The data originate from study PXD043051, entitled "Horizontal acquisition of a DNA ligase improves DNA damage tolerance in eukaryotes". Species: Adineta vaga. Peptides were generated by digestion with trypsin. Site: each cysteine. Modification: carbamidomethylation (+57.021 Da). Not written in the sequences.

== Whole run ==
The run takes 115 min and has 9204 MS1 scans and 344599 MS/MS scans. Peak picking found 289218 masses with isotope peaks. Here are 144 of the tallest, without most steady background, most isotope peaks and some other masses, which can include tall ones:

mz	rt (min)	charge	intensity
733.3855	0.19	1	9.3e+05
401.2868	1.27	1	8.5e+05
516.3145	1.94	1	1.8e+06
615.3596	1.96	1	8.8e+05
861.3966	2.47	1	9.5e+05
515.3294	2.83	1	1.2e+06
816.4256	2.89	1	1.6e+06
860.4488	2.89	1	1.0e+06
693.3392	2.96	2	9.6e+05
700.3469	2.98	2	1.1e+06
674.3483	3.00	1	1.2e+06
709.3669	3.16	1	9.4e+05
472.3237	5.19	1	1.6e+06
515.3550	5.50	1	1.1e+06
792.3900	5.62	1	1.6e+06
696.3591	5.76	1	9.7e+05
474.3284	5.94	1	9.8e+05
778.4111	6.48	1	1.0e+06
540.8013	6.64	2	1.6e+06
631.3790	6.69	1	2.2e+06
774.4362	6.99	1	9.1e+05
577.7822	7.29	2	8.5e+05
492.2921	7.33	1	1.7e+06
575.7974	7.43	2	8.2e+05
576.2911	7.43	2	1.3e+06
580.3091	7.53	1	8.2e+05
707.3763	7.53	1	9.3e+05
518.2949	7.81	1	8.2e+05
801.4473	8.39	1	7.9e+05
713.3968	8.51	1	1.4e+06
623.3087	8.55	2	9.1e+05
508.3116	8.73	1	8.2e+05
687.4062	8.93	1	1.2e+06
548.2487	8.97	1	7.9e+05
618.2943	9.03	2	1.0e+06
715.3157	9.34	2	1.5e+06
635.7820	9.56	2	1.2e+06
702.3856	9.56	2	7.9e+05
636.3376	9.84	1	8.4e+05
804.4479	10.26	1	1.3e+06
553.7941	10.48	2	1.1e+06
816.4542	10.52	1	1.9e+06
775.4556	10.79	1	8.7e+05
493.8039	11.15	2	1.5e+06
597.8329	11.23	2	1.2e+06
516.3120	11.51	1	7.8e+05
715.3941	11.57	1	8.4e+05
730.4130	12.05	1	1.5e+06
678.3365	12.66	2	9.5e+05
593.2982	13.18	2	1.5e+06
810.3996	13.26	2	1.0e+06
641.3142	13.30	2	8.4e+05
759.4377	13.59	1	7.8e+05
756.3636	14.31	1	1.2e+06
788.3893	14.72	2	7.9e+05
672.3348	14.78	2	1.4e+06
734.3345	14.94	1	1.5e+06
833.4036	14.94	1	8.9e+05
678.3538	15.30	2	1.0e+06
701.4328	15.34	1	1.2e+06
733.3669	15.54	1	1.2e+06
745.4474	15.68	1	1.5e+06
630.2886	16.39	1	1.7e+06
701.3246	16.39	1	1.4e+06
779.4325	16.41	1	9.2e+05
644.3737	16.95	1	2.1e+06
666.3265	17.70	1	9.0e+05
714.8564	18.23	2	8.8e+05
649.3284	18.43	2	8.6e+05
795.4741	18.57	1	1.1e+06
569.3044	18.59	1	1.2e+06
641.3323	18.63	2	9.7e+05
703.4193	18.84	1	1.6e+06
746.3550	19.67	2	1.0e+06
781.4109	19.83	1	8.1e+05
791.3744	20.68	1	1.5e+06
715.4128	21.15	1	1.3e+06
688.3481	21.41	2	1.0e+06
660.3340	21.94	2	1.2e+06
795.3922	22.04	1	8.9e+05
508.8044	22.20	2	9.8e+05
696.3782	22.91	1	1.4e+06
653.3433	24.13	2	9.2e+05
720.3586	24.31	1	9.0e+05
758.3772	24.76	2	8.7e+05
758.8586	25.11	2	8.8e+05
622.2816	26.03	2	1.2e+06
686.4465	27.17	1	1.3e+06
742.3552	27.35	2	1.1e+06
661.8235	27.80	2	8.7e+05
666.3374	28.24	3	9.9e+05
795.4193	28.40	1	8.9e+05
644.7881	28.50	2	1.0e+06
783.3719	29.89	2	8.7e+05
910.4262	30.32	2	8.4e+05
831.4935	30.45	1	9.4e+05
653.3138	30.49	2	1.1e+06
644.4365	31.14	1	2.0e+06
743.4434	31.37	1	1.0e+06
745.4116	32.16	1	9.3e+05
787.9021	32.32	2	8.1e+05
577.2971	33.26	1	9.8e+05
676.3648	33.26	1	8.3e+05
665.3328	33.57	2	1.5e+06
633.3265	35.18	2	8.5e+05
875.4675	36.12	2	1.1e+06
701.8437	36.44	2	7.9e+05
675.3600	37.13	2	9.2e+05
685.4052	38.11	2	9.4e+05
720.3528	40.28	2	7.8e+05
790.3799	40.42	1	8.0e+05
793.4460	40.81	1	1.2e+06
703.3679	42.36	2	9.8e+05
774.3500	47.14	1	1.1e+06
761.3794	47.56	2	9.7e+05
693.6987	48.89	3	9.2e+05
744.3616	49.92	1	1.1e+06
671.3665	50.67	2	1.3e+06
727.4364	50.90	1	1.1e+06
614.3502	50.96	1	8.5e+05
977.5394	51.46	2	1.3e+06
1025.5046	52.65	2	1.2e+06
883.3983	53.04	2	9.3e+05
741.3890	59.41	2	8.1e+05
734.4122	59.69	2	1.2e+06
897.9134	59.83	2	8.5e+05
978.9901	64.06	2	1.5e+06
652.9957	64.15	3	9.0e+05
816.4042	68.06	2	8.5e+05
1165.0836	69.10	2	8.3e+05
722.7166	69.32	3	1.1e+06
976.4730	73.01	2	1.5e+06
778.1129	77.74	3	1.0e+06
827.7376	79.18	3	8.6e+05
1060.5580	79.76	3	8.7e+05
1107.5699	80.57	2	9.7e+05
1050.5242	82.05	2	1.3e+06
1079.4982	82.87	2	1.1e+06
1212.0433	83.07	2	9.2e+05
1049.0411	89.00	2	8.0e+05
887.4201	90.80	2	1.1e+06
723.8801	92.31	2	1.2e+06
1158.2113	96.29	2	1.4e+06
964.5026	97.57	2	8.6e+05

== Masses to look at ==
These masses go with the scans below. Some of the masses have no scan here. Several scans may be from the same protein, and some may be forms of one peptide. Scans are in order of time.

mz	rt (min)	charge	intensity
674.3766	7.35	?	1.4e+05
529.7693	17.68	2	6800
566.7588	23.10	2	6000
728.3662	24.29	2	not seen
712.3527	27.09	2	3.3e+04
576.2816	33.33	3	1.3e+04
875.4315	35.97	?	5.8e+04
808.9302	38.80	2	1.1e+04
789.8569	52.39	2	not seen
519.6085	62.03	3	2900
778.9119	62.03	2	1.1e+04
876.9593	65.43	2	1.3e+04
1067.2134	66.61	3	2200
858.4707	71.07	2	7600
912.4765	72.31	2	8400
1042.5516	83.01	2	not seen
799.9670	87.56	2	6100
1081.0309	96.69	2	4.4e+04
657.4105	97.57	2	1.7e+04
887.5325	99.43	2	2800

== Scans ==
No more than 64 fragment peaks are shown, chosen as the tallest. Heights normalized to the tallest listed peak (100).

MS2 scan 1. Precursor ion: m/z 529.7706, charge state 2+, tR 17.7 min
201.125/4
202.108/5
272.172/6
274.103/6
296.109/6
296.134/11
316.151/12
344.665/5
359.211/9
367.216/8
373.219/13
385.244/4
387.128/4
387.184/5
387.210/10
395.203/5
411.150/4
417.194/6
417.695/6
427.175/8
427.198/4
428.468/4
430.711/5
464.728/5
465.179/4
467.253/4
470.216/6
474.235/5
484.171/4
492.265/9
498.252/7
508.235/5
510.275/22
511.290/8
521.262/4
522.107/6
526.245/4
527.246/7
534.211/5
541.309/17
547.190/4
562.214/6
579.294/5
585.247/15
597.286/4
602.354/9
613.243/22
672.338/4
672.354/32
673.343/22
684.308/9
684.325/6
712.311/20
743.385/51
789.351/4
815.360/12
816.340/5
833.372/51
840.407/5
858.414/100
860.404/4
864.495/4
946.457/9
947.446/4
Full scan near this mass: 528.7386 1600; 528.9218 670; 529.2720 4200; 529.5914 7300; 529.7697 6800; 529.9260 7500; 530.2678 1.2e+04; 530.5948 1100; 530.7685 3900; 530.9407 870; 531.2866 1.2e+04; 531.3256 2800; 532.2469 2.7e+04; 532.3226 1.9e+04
Peptide call: SLDAMSAHVK - 0.90
Marked peaks: 858.414: y8, 743.385: y7, 672.354: y6, 541.309: y5, 316.151: b3, 296.134: internal SAH, 427.175: internal MSAH, 387.184: b4, 395.203: internal SAHV, 840.407: y8-H2O, 521.262: parent-NH3++, 201.125: b2

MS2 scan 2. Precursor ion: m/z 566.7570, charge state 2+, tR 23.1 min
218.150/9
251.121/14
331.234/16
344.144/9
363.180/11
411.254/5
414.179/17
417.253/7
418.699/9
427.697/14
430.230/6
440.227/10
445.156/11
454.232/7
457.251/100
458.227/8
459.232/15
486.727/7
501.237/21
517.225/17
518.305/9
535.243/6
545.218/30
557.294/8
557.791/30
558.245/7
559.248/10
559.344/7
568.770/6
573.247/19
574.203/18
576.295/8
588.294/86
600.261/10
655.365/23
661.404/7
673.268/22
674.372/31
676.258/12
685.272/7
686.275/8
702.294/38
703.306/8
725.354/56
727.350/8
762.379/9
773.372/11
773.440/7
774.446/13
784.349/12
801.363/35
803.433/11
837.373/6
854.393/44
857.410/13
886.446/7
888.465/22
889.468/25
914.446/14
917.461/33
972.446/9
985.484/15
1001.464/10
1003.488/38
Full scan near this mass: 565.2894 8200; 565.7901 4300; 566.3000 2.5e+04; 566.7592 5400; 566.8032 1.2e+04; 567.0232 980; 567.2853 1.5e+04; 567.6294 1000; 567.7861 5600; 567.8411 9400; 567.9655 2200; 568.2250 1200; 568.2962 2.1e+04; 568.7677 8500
Peptide call: MFEHMPNAR - 0.99
Marked peaks: 457.251: y4, 588.294: y5, 725.354: y6, 854.393: y7, 545.218: b4, 501.237: y8++, 414.179: internal FEH, 517.225: a4, 251.121: a2, 427.697: y7++, 676.258: b5, 363.180: y6++, 440.227: y4-NH3, 1001.464: y8, 418.699: y7-H2O++, 558.245: parent-NH3++, 837.373: y7-NH3
Likely also present: KDDVDEVLAK [z=2] - 218.150: y2, 331.234: y3, 458.227: b4, 559.344: y5, 674.372: y6, 702.294: b6, 773.440: y7, 801.363: b7, 888.465: y8, 914.446: b8, 985.484: b9

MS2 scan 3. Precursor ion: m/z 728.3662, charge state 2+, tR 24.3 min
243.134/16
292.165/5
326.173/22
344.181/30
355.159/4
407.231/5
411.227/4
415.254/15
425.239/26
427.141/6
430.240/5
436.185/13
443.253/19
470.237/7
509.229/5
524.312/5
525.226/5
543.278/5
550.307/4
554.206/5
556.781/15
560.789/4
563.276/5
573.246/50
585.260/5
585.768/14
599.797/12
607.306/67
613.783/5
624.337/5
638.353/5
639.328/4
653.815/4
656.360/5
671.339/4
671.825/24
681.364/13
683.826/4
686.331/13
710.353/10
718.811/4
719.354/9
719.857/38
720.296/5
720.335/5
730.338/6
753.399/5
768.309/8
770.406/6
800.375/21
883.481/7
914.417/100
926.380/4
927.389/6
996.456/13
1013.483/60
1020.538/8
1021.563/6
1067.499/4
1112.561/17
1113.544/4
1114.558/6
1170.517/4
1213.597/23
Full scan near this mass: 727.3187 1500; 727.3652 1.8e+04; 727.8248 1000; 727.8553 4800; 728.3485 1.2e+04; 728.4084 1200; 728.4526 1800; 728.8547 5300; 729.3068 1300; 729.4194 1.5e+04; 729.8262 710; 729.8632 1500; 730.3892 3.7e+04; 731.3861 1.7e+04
Peptide call: IETVVNNLHCEK - 0.99
Marked peaks: 914.417: y7, 607.306: y10++, 1013.483: y8, 573.246: y4, 719.857: parent-NH3++, 344.181: b3, 425.239: b4-H2O, 671.825: y11++, 1213.597: y10, 326.173: b3-H2O, 800.375: y6, 443.253: b4, 1112.561: y9, 243.134: b2, 415.254: a4, 556.781: y9++, 436.185: y3, 996.456: y8-NH3, 686.331: y5, 719.354: parent-H2O++, 1020.538: b9, 883.481: b8, 770.406: b7, 427.141: internal HCE, 656.360: b6, 638.353: b6-H2O, 524.312: b5-H2O, 525.226: internal NLHC, 639.328: b6-NH3

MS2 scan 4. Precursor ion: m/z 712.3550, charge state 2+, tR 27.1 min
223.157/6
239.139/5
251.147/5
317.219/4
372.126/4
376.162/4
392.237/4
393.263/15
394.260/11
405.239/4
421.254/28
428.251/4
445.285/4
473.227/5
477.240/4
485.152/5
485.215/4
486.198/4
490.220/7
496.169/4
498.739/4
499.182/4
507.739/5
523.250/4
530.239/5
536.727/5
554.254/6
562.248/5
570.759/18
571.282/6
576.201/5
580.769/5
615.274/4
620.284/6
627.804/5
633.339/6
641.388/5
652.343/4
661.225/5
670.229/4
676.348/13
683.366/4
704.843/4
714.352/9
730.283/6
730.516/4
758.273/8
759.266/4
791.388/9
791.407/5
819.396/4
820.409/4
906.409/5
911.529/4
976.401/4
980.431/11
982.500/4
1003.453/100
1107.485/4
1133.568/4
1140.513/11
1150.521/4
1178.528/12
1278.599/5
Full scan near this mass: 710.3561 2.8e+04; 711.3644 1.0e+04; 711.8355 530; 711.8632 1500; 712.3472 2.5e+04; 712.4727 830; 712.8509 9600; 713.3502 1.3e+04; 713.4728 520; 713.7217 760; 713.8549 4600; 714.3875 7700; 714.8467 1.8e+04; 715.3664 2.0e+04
Peptide call: GILHPDDACQAVK - 0.99
Marked peaks: 1003.453: y9, 421.254: b4, 570.759: y10++, 393.263: a4, 676.348: y6, 1178.528: b11, 1140.513: y10, 490.220: b9++, 633.339: b6, 554.254: b10++, 906.409: y8, 791.407: a8, 580.769: b11-H2O++, 562.248: y10-NH3++, 819.396: b8, 445.285: y4, 317.219: y3, 1107.485: b10, 428.251: y4-NH3

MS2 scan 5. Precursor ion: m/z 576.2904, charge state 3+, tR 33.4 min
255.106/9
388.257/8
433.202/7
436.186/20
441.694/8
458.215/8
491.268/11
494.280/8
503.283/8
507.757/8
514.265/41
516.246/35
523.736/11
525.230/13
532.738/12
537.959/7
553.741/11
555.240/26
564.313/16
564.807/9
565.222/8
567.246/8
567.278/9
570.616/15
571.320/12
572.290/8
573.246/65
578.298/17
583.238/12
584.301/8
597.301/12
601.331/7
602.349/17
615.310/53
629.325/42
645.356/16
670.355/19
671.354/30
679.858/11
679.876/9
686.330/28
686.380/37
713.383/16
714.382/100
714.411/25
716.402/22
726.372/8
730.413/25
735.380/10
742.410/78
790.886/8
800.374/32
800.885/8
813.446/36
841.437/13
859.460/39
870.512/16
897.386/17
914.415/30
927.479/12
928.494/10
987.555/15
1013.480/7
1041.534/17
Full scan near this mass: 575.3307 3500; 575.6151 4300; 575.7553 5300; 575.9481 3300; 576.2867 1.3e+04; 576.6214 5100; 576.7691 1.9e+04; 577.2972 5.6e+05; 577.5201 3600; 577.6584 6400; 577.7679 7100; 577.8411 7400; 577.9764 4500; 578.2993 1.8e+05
Against scan 3, this peptide measures about 271.13 Da heavier. The peaks in common include scan 3's y3, y4, y5, y6, y7 and y8. Shifted by that mass: scan 3's b2 to 514.265 (b4 here), b3 to 615.310 (b5 here), b4 to 714.382 (b6 here), b7 to 1041.534 (b9 here).
Peptide call: DRIETVVNNLHCEK - 0.99
Marked peaks: 714.382: b6, 573.246: y4, 615.310: b5, 514.265: b4, 686.380: a6, 813.446: b7, 800.374: y6, 914.415: y7, 686.330: y5, 555.240: y4-H2O, 436.186: y3, 897.386: y7-NH3, 1041.534: b9, 570.616: parent-NH3+++, 597.301: b5-H2O, 255.106: b2-NH3, 790.886: b13++, 1013.480: y8

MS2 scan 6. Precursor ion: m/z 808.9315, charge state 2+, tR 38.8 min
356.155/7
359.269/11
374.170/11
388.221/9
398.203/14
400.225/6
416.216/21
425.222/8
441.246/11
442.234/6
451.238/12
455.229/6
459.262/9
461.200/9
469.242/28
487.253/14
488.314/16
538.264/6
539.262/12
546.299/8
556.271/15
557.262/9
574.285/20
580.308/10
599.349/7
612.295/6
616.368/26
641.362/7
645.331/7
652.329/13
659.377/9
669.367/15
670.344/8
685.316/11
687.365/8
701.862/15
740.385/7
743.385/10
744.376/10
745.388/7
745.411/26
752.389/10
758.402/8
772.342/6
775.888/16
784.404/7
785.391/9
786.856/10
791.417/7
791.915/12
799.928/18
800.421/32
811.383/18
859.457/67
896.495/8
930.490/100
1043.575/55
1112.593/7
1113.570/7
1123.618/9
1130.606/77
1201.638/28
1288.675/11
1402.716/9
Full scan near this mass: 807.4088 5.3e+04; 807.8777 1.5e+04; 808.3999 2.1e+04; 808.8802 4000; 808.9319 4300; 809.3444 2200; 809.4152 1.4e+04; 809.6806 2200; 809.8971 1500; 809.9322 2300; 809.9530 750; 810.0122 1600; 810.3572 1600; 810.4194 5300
Peptide call: LTNSASLANEQEIVK - 0.99
Marked peaks: 930.490: y8, 1130.606: y10, 859.457: y7, 1043.575: y9, 800.421: parent-NH3++, 1201.638: y11, 469.242: b5-H2O, 745.411: y6, 616.368: y5, 416.216: b4, 574.285: b6, 799.928: parent-H2O++, 488.314: y4, 556.271: b6-H2O, 669.367: b7-H2O, 701.862: y13++, 487.253: b5, 398.203: b4-H2O, 359.269: y3, 1288.675: y12, 374.170: internal TNSA, 752.389: y14++, 743.385: y14-H2O++, 388.221: a4, 1402.716: y13, 659.377: a7, 557.262: b6-NH3, 670.344: b7-NH3, 687.365: b7, 758.402: b8, 1113.570: y10-NH3, 1112.593: y10-H2O, 740.385: b8-H2O, 599.349: y5-NH3

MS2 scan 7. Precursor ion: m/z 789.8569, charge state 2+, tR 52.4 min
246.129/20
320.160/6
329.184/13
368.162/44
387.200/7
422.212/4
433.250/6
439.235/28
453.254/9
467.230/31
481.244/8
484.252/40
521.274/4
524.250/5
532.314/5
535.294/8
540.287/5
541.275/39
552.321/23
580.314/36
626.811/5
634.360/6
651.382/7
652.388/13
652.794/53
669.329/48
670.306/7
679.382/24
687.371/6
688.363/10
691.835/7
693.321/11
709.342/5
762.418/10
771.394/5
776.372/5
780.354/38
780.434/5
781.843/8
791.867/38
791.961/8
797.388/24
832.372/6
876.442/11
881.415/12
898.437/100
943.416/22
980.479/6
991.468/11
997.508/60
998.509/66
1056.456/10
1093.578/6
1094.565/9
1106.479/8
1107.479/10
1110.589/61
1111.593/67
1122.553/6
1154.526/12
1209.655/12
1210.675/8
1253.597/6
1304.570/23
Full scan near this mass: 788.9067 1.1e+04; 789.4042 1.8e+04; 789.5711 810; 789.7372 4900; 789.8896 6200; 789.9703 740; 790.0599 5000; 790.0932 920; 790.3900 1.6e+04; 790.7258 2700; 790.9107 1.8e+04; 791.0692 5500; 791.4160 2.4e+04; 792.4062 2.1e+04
Peptide call: CLPTYYSNMCLR selected as M+1 - 0.85
Marked peaks: 652.794: y10++, 780.354: y6, 1304.570: y10, 943.416: y7, 246.129: a2, 693.321: y5, 1107.479: y8 isotope, 1106.479: y8, 709.342: y11++

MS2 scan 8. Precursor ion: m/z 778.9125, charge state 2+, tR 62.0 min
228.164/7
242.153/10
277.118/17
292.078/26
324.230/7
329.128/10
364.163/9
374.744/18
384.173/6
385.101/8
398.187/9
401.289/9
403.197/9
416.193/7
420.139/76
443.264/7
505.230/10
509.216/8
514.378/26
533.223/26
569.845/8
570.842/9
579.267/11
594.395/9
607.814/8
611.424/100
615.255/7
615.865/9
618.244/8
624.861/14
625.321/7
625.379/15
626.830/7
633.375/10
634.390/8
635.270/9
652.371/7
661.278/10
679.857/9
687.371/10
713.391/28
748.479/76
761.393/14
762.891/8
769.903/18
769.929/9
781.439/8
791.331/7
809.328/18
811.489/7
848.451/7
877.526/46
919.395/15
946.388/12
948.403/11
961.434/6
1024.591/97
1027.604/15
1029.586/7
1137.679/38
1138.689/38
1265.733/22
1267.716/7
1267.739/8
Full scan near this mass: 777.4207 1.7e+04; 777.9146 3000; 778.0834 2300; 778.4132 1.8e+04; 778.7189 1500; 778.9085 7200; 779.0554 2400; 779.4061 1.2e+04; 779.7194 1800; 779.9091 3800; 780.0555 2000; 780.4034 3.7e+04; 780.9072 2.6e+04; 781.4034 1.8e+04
Peptide call: MCQIFEHPLLLR - 0.99
Marked peaks: 611.424: y5, 1024.591: y8, 748.479: y6, 420.139: b3, 877.526: y7, 1137.679: y9, 1138.689: y9 isotope, 713.391: y11++, 292.078: b2, 514.378: y4, 533.223: b4, 1265.733: y10, 769.903: parent-H2O++, 809.328: b6, 374.744: y6++, 277.118: internal FE, 624.861: y10-NH3++, 946.388: b7, 633.375: y10++, 505.230: a4, 364.163: internal EHP, 401.289: y3, 594.395: y5-NH3, 791.331: b6-H2O, 324.230: internal PLL

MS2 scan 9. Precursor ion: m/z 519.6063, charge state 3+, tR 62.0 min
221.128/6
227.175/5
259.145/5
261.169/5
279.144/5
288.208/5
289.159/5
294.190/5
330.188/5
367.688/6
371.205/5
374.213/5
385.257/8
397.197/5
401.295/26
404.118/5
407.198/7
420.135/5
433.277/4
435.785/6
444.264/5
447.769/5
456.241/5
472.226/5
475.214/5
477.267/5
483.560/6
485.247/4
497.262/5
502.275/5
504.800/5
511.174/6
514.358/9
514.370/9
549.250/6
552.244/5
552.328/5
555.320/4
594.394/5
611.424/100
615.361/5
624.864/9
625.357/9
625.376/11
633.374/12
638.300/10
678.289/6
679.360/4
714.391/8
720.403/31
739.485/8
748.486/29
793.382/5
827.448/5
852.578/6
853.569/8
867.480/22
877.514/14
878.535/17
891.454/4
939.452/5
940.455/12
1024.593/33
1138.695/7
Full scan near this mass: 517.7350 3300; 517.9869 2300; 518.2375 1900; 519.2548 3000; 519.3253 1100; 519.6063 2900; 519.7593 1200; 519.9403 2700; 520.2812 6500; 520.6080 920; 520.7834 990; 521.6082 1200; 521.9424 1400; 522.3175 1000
Same neutral mass as scan 8, at another charge and at about the same time. Recurring here: that scan's b3, y4, y5, y6, y7, y8 and y10++.
Peptide call: MCQIFEHPLLLR - 0.99
Marked peaks: 611.424: y5, 1024.593: y8, 748.486: y6, 877.514: y7, 633.374: y10++, 514.370: y4, 624.864: y10-NH3++, 549.250: internal CQIF, 420.135: b3, 288.208: y2, 594.394: y5-NH3

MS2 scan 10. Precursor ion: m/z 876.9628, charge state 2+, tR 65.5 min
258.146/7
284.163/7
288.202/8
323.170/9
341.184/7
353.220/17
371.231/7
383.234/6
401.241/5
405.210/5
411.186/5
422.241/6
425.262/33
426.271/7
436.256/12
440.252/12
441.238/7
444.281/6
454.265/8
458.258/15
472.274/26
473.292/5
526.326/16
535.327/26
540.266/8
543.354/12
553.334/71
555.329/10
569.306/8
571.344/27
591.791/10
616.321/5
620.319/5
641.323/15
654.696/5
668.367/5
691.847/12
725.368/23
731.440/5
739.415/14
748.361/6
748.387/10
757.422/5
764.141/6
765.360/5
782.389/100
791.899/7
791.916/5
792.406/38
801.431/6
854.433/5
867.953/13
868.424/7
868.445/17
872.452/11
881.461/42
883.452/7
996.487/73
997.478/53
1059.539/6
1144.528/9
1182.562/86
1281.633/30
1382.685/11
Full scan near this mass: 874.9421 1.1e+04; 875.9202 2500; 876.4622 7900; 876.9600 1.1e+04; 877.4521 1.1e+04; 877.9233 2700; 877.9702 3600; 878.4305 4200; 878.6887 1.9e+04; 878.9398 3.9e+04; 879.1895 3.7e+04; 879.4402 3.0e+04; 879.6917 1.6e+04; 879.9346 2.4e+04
Peptide call: GISLTVWDVGGQDHLR - 0.99
Marked peaks: 782.389: y7, 1182.562: y10, 996.487: y9, 553.334: b6-H2O, 881.461: y8, 425.262: y3, 1281.633: y11, 571.344: b6, 472.274: b5, 725.368: y6, 868.445: parent-NH3++, 353.220: b4-H2O, 641.323: y11++, 739.415: b7-H2O, 867.953: parent-H2O++, 543.354: a6, 691.847: y12++, 872.452: b8, 1382.685: y12, 748.387: y13++, 591.791: y10++, 454.265: b5-H2O, 288.202: y2, 441.238: y8++, 791.899: y14++, 371.231: b4, 258.146: b3, 444.281: a5, 854.433: b8-H2O, 757.422: b7, 765.360: y7-NH3, 401.241: internal SLTV

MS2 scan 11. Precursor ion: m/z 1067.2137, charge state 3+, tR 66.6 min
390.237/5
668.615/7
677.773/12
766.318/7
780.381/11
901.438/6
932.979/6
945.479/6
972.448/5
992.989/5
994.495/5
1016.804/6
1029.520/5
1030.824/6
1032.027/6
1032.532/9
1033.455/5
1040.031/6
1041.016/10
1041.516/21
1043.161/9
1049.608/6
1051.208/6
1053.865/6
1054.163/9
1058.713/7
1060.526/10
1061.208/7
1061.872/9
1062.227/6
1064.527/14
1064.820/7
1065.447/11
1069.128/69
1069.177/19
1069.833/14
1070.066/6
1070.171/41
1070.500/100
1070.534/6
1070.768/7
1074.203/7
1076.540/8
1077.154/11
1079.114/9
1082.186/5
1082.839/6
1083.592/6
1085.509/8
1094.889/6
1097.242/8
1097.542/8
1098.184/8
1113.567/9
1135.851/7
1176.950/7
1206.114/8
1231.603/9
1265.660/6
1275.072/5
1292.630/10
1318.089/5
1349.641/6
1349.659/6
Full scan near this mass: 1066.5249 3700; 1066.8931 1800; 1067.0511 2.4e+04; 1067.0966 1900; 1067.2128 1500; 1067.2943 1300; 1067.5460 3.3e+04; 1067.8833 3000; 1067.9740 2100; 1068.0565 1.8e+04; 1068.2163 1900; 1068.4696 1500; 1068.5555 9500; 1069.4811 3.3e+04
Peptide call: IYILNSSQSIPSSHISHNVFGPSEGIPYR - 0.60
Marked peaks: 1041.516: y19++ isotope, 780.381: y14++, 1041.016: y19++, 1097.542: y20++, 1061.208: parent-H2O+++, 901.438: y8-NH3, 932.979: b17++, 390.237: b3

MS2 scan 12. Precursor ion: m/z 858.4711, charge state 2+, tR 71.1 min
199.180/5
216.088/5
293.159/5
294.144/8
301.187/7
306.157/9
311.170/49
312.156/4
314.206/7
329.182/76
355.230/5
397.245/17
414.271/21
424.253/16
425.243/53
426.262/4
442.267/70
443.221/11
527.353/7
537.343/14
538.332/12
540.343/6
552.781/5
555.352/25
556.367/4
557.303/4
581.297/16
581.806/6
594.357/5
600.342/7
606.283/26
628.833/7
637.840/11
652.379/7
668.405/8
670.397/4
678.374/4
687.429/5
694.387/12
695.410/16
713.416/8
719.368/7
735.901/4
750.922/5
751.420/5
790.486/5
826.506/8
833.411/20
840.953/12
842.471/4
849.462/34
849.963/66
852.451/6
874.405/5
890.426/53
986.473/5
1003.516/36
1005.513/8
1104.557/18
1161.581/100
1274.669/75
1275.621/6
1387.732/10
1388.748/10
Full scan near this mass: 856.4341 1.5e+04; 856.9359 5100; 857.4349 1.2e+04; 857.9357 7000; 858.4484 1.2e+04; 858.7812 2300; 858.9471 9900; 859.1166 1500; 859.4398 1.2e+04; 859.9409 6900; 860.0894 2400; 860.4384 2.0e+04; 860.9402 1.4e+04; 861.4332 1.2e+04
Peptide call: QSLIIGTLGNIYHMR - 0.99
Marked peaks: 1161.581: y10, 329.182: b3, 1274.669: y11, 442.267: b4, 849.963: parent-NH3++, 890.426: y7, 425.243: b4-NH3, 311.170: b3-H2O, 1003.516: y8, 849.462: parent-H2O++, 606.283: y4, 555.352: b5, 414.271: a4, 833.411: y6, 1104.557: y9, 695.410: b7-H2O, 424.253: b4-H2O, 581.297: y10++, 537.343: b5-H2O, 538.332: b5-NH3, 694.387: y12++, 637.840: y11++, 443.221: y3, 306.157: y2, 826.506: b8, 713.416: b7, 719.368: y5, 301.187: a3, 314.206: internal SLI, 527.353: a5, 628.833: y11-H2O++, 552.781: y9++, 751.420: y13++ isotope, 750.922: y13++, 594.357: b6-H2O, 312.156: b3-NH3

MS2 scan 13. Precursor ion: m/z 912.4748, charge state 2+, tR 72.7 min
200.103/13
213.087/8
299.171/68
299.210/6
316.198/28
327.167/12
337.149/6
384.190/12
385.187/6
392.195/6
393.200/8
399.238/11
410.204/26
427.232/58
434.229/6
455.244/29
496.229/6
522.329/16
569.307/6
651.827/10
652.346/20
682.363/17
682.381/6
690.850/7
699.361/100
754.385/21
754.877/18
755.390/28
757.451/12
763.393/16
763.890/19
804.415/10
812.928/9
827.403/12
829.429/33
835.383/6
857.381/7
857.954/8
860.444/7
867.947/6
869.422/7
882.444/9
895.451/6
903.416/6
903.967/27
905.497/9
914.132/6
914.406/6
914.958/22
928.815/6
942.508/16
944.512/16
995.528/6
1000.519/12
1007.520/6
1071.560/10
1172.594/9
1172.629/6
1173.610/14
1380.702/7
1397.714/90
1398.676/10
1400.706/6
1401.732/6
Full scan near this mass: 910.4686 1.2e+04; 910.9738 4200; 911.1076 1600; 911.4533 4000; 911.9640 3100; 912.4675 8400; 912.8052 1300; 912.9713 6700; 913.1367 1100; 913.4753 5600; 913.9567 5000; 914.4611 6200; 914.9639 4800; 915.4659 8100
Peptide call: AQVQPQTELFCYVIK - 0.99
Marked peaks: 699.361: y11++, 1397.714: y11, 299.171: b3, 427.232: b4, 829.429: y6, 903.967: parent-NH3++, 410.204: b4-NH3, 754.385: y12-H2O++, 652.346: b6, 763.890: y12++ isotope, 754.877: y12-NH3++, 682.363: y5, 522.329: y4, 942.508: y7, 763.393: y12++, 200.103: b2, 327.167: internal PQT, 399.238: a4, 1071.560: y8, 804.415: y13-NH3++, 812.928: y13++, 882.444: b8, 1172.594: y9, 1380.702: y11-NH3, 690.850: y11-NH3++, 867.947: y14-H2O++, 995.528: b9

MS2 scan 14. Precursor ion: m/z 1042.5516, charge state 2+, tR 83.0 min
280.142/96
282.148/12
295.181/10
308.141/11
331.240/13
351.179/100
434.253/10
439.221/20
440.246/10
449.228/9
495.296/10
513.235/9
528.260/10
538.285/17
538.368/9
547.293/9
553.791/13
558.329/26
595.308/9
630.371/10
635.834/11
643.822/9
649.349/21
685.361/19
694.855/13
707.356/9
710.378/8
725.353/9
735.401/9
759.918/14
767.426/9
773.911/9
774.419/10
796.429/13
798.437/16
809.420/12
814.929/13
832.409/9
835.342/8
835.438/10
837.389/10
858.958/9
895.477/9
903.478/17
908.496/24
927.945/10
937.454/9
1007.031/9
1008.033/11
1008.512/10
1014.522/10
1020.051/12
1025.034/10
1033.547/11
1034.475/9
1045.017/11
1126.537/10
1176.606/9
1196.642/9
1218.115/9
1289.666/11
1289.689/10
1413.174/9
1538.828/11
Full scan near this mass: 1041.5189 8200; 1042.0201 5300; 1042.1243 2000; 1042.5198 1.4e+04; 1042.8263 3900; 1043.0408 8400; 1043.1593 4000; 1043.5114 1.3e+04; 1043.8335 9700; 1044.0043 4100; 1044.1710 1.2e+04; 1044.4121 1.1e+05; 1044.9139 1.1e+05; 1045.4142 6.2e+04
Peptide call: AHAAPVTFLYNTLFVYEK - 0.99
Marked peaks: 351.179: b4, 280.142: b3, 558.329: internal PVTFL, 908.496: b9, 439.221: y3, 685.361: y5, 538.285: y4, 798.437: y6, 814.929: b15-NH3++, 1033.547: parent-H2O++, 774.419: b14++ isotope, 1289.689: y10, 547.293: b6, 858.958: y14-NH3++, 643.822: b12++, 773.911: b14++, 1007.031: y17++, 1176.606: y9, 710.378: y11-NH3++

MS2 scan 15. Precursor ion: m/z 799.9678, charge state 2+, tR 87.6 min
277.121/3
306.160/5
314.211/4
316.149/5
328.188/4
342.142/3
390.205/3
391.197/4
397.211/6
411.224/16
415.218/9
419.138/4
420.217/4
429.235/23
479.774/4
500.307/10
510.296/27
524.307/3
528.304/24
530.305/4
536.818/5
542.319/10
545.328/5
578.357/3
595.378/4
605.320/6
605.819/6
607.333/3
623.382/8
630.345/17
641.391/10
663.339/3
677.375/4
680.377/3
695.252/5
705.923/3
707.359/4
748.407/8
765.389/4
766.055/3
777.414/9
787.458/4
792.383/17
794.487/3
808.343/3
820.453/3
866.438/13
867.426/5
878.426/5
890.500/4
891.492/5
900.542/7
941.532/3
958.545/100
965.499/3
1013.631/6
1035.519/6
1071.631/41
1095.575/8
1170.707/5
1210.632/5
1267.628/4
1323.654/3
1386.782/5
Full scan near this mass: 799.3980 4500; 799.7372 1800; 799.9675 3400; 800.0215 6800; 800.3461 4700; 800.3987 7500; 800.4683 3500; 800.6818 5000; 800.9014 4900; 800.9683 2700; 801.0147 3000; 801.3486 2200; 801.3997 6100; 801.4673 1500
Peptide call: IVDTVLPIAQNLFR - 0.99
Marked peaks: 958.545: y8, 1071.631: y9, 510.296: b5-H2O, 528.304: b5, 429.235: b4, 411.224: b4-H2O, 641.391: b6, 500.307: a5, 415.218: internal VDTV, 623.382: b6-H2O, 748.407: y6, 1170.707: y10, 316.149: internal VDT, 1386.782: y12, 328.188: b3, 479.774: y8++, 677.375: y5, 941.532: y8-NH3

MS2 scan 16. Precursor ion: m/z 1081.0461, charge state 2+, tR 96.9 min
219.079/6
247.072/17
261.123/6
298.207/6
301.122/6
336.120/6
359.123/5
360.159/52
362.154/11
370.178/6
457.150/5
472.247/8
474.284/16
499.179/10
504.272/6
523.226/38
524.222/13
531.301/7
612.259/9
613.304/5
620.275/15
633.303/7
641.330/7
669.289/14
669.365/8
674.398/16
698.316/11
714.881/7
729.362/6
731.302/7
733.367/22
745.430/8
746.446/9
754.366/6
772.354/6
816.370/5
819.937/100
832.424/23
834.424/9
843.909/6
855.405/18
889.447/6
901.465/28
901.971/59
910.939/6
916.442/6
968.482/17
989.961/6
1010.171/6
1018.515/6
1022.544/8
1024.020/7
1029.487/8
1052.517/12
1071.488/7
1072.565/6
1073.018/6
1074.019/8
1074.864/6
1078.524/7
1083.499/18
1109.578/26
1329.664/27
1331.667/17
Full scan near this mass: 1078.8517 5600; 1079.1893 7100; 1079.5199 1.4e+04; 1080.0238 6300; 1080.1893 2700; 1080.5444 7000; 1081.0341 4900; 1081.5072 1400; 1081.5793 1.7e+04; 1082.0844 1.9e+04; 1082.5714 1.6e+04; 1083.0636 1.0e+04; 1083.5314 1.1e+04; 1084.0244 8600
Peptide call: DMLYPIVGYSNYASILWR - 0.99
Marked peaks: 819.937: y14++, 901.971: y15++ isotope, 360.159: b3, 523.226: b4, 901.465: y15++, 1329.664: y11, 1109.578: y9, 832.424: b7, 733.367: b6, 247.072: b2, 674.398: y5, 474.284: y3, 620.275: b5, 1052.517: b9, 1022.544: y8, 745.430: y6, 714.881: y12++, 261.123: internal YP, 889.447: b8, 219.079: a2

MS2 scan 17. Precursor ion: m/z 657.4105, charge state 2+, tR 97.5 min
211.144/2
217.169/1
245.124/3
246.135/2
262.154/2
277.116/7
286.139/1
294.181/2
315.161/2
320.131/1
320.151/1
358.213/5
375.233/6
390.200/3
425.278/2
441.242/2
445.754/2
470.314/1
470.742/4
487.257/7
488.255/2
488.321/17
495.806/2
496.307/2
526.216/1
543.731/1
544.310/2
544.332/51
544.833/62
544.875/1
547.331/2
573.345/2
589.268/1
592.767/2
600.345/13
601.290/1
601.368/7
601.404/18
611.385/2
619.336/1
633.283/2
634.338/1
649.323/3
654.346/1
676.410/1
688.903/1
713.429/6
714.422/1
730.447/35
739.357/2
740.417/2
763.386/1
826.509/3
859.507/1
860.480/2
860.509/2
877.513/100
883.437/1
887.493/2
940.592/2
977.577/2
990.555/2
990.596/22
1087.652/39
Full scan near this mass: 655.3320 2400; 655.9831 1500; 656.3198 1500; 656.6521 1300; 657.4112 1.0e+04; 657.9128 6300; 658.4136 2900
Peptide call: LLPIFELIISR - 0.99
Marked peaks: 877.513: y7, 544.833: y9++ isotope, 544.332: y9++, 1087.652: y9, 730.447: y6, 990.596: y8, 601.404: y5, 488.321: y4, 600.345: internal PIFEL, 487.257: internal PIFE, 375.233: y3, 713.429: b6, 358.213: y3-NH3, 826.509: b7, 245.124: y2-NH3, 390.200: internal IFE, 211.144: internal LP, 262.154: y2, 860.480: y7-NH3, 495.806: y8++, 470.314: y4-H2O, 859.507: y7-H2O

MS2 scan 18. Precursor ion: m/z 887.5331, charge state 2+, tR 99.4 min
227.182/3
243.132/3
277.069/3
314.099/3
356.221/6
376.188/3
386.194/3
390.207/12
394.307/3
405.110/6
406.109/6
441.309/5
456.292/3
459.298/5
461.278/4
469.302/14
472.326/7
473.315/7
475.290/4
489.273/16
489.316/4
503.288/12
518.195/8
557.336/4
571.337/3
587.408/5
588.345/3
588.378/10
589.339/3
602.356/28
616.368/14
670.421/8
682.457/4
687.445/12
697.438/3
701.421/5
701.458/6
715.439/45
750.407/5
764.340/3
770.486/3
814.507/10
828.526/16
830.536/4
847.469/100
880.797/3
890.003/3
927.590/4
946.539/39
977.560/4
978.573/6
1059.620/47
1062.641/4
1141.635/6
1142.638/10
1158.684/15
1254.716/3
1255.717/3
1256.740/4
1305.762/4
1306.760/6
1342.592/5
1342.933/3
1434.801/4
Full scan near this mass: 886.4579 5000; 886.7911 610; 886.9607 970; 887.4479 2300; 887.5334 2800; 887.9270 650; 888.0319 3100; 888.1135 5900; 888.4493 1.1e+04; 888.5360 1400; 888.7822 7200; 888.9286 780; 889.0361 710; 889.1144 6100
Peptide call: LLLEFVIVPYDLIAR - 0.99
Marked peaks: 847.469: y7, 1059.620: y9, 715.439: b6, 946.539: y8, 828.526: b7, 489.273: internal LEFV, 1158.684: y10, 616.368: b5, 469.302: b4, 687.445: a6, 503.288: internal LLEF, 588.378: a5, 472.326: y4, 1306.760: y11 isotope, 356.221: internal LLE, 441.309: a4, 459.298: internal FVIV, 750.407: y6, 927.590: b8, 1434.801: y12, 1305.762: y11, 243.132: internal LE, 697.438: b6-H2O, 376.188: internal EFV, 571.337: y10-NH3++

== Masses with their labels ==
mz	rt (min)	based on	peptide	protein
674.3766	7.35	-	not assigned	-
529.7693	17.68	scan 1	SLDAMSAHVK	Mediator of RNA polymerase II transcription subunit 23 (A0A813R9R7)
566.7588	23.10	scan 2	MFEHMPNAR	Mediator of RNA polymerase II transcription subunit 23 (A0A813R9R7)
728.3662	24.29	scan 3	IETVVNNLHCEK	Mediator of RNA polymerase II transcription subunit 23 (A0A813R9R7)
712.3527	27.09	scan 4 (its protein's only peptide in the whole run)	GILHPDDACQAVK	(S)-2-hydroxy-acid oxidase (A0A815J4X0) (rests on one peptide)
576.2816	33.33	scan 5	DRIETVVNNLHCEK	Mediator of RNA polymerase II transcription subunit 23 (A0A813R9R7)
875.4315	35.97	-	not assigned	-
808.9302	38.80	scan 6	LTNSASLANEQEIVK	Mediator of RNA polymerase II transcription subunit 23 (A0A813R9R7)
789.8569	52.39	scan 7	CLPTYYSNMCLR selected as M+1	Mediator of RNA polymerase II transcription subunit 23 (A0A813R9R7)
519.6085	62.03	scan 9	MCQIFEHPLLLR	Mediator of RNA polymerase II transcription subunit 23 (A0A813R9R7)
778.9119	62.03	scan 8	MCQIFEHPLLLR	Mediator of RNA polymerase II transcription subunit 23 (A0A813R9R7)
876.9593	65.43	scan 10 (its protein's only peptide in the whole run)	GISLTVWDVGGQDHLR	Uncharacterized protein (A0A813UDW6) (rests on one peptide)
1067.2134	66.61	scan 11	IYILNSSQSIPSSHISHNVFGPSEGIPYR (uncertain)	Mediator of RNA polymerase II transcription subunit 23 (A0A813R9R7), if the peptide is right
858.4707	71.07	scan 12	QSLIIGTLGNIYHMR	Mediator of RNA polymerase II transcription subunit 23 (A0A813R9R7)
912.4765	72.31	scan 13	AQVQPQTELFCYVIK	Mediator of RNA polymerase II transcription subunit 23 (A0A813R9R7)
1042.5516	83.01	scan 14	AHAAPVTFLYNTLFVYEK	Mediator of RNA polymerase II transcription subunit 23 (A0A813R9R7)
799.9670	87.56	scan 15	IVDTVLPIAQNLFR	Mediator of RNA polymerase II transcription subunit 23 (A0A813R9R7)
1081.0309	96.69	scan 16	DMLYPIVGYSNYASILWR	Mediator of RNA polymerase II transcription subunit 23 (A0A813R9R7)
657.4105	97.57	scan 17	LLPIFELIISR	Mediator of RNA polymerase II transcription subunit 23 (A0A813R9R7)
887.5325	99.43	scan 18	LLLEFVIVPYDLIAR	Mediator of RNA polymerase II transcription subunit 23 (A0A813R9R7)

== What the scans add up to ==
- Scans 1, 2, 3, 5, 6, 7, 8, 9, 12, 13, 14, 15, 16, 17 and 18: 14 peptides of Mediator of RNA polymerase II transcription subunit 23 (EDS130_LOCUS3757, A0A813R9R7, Adineta ricciae). These scans cover residues 231-248, 267-281, 544-553, 802-816, 994-1057, 1067-1081, 1218-1229, 1314-1328 and 1360-1373 of its 1473 residues. Scan 11 may belong here too.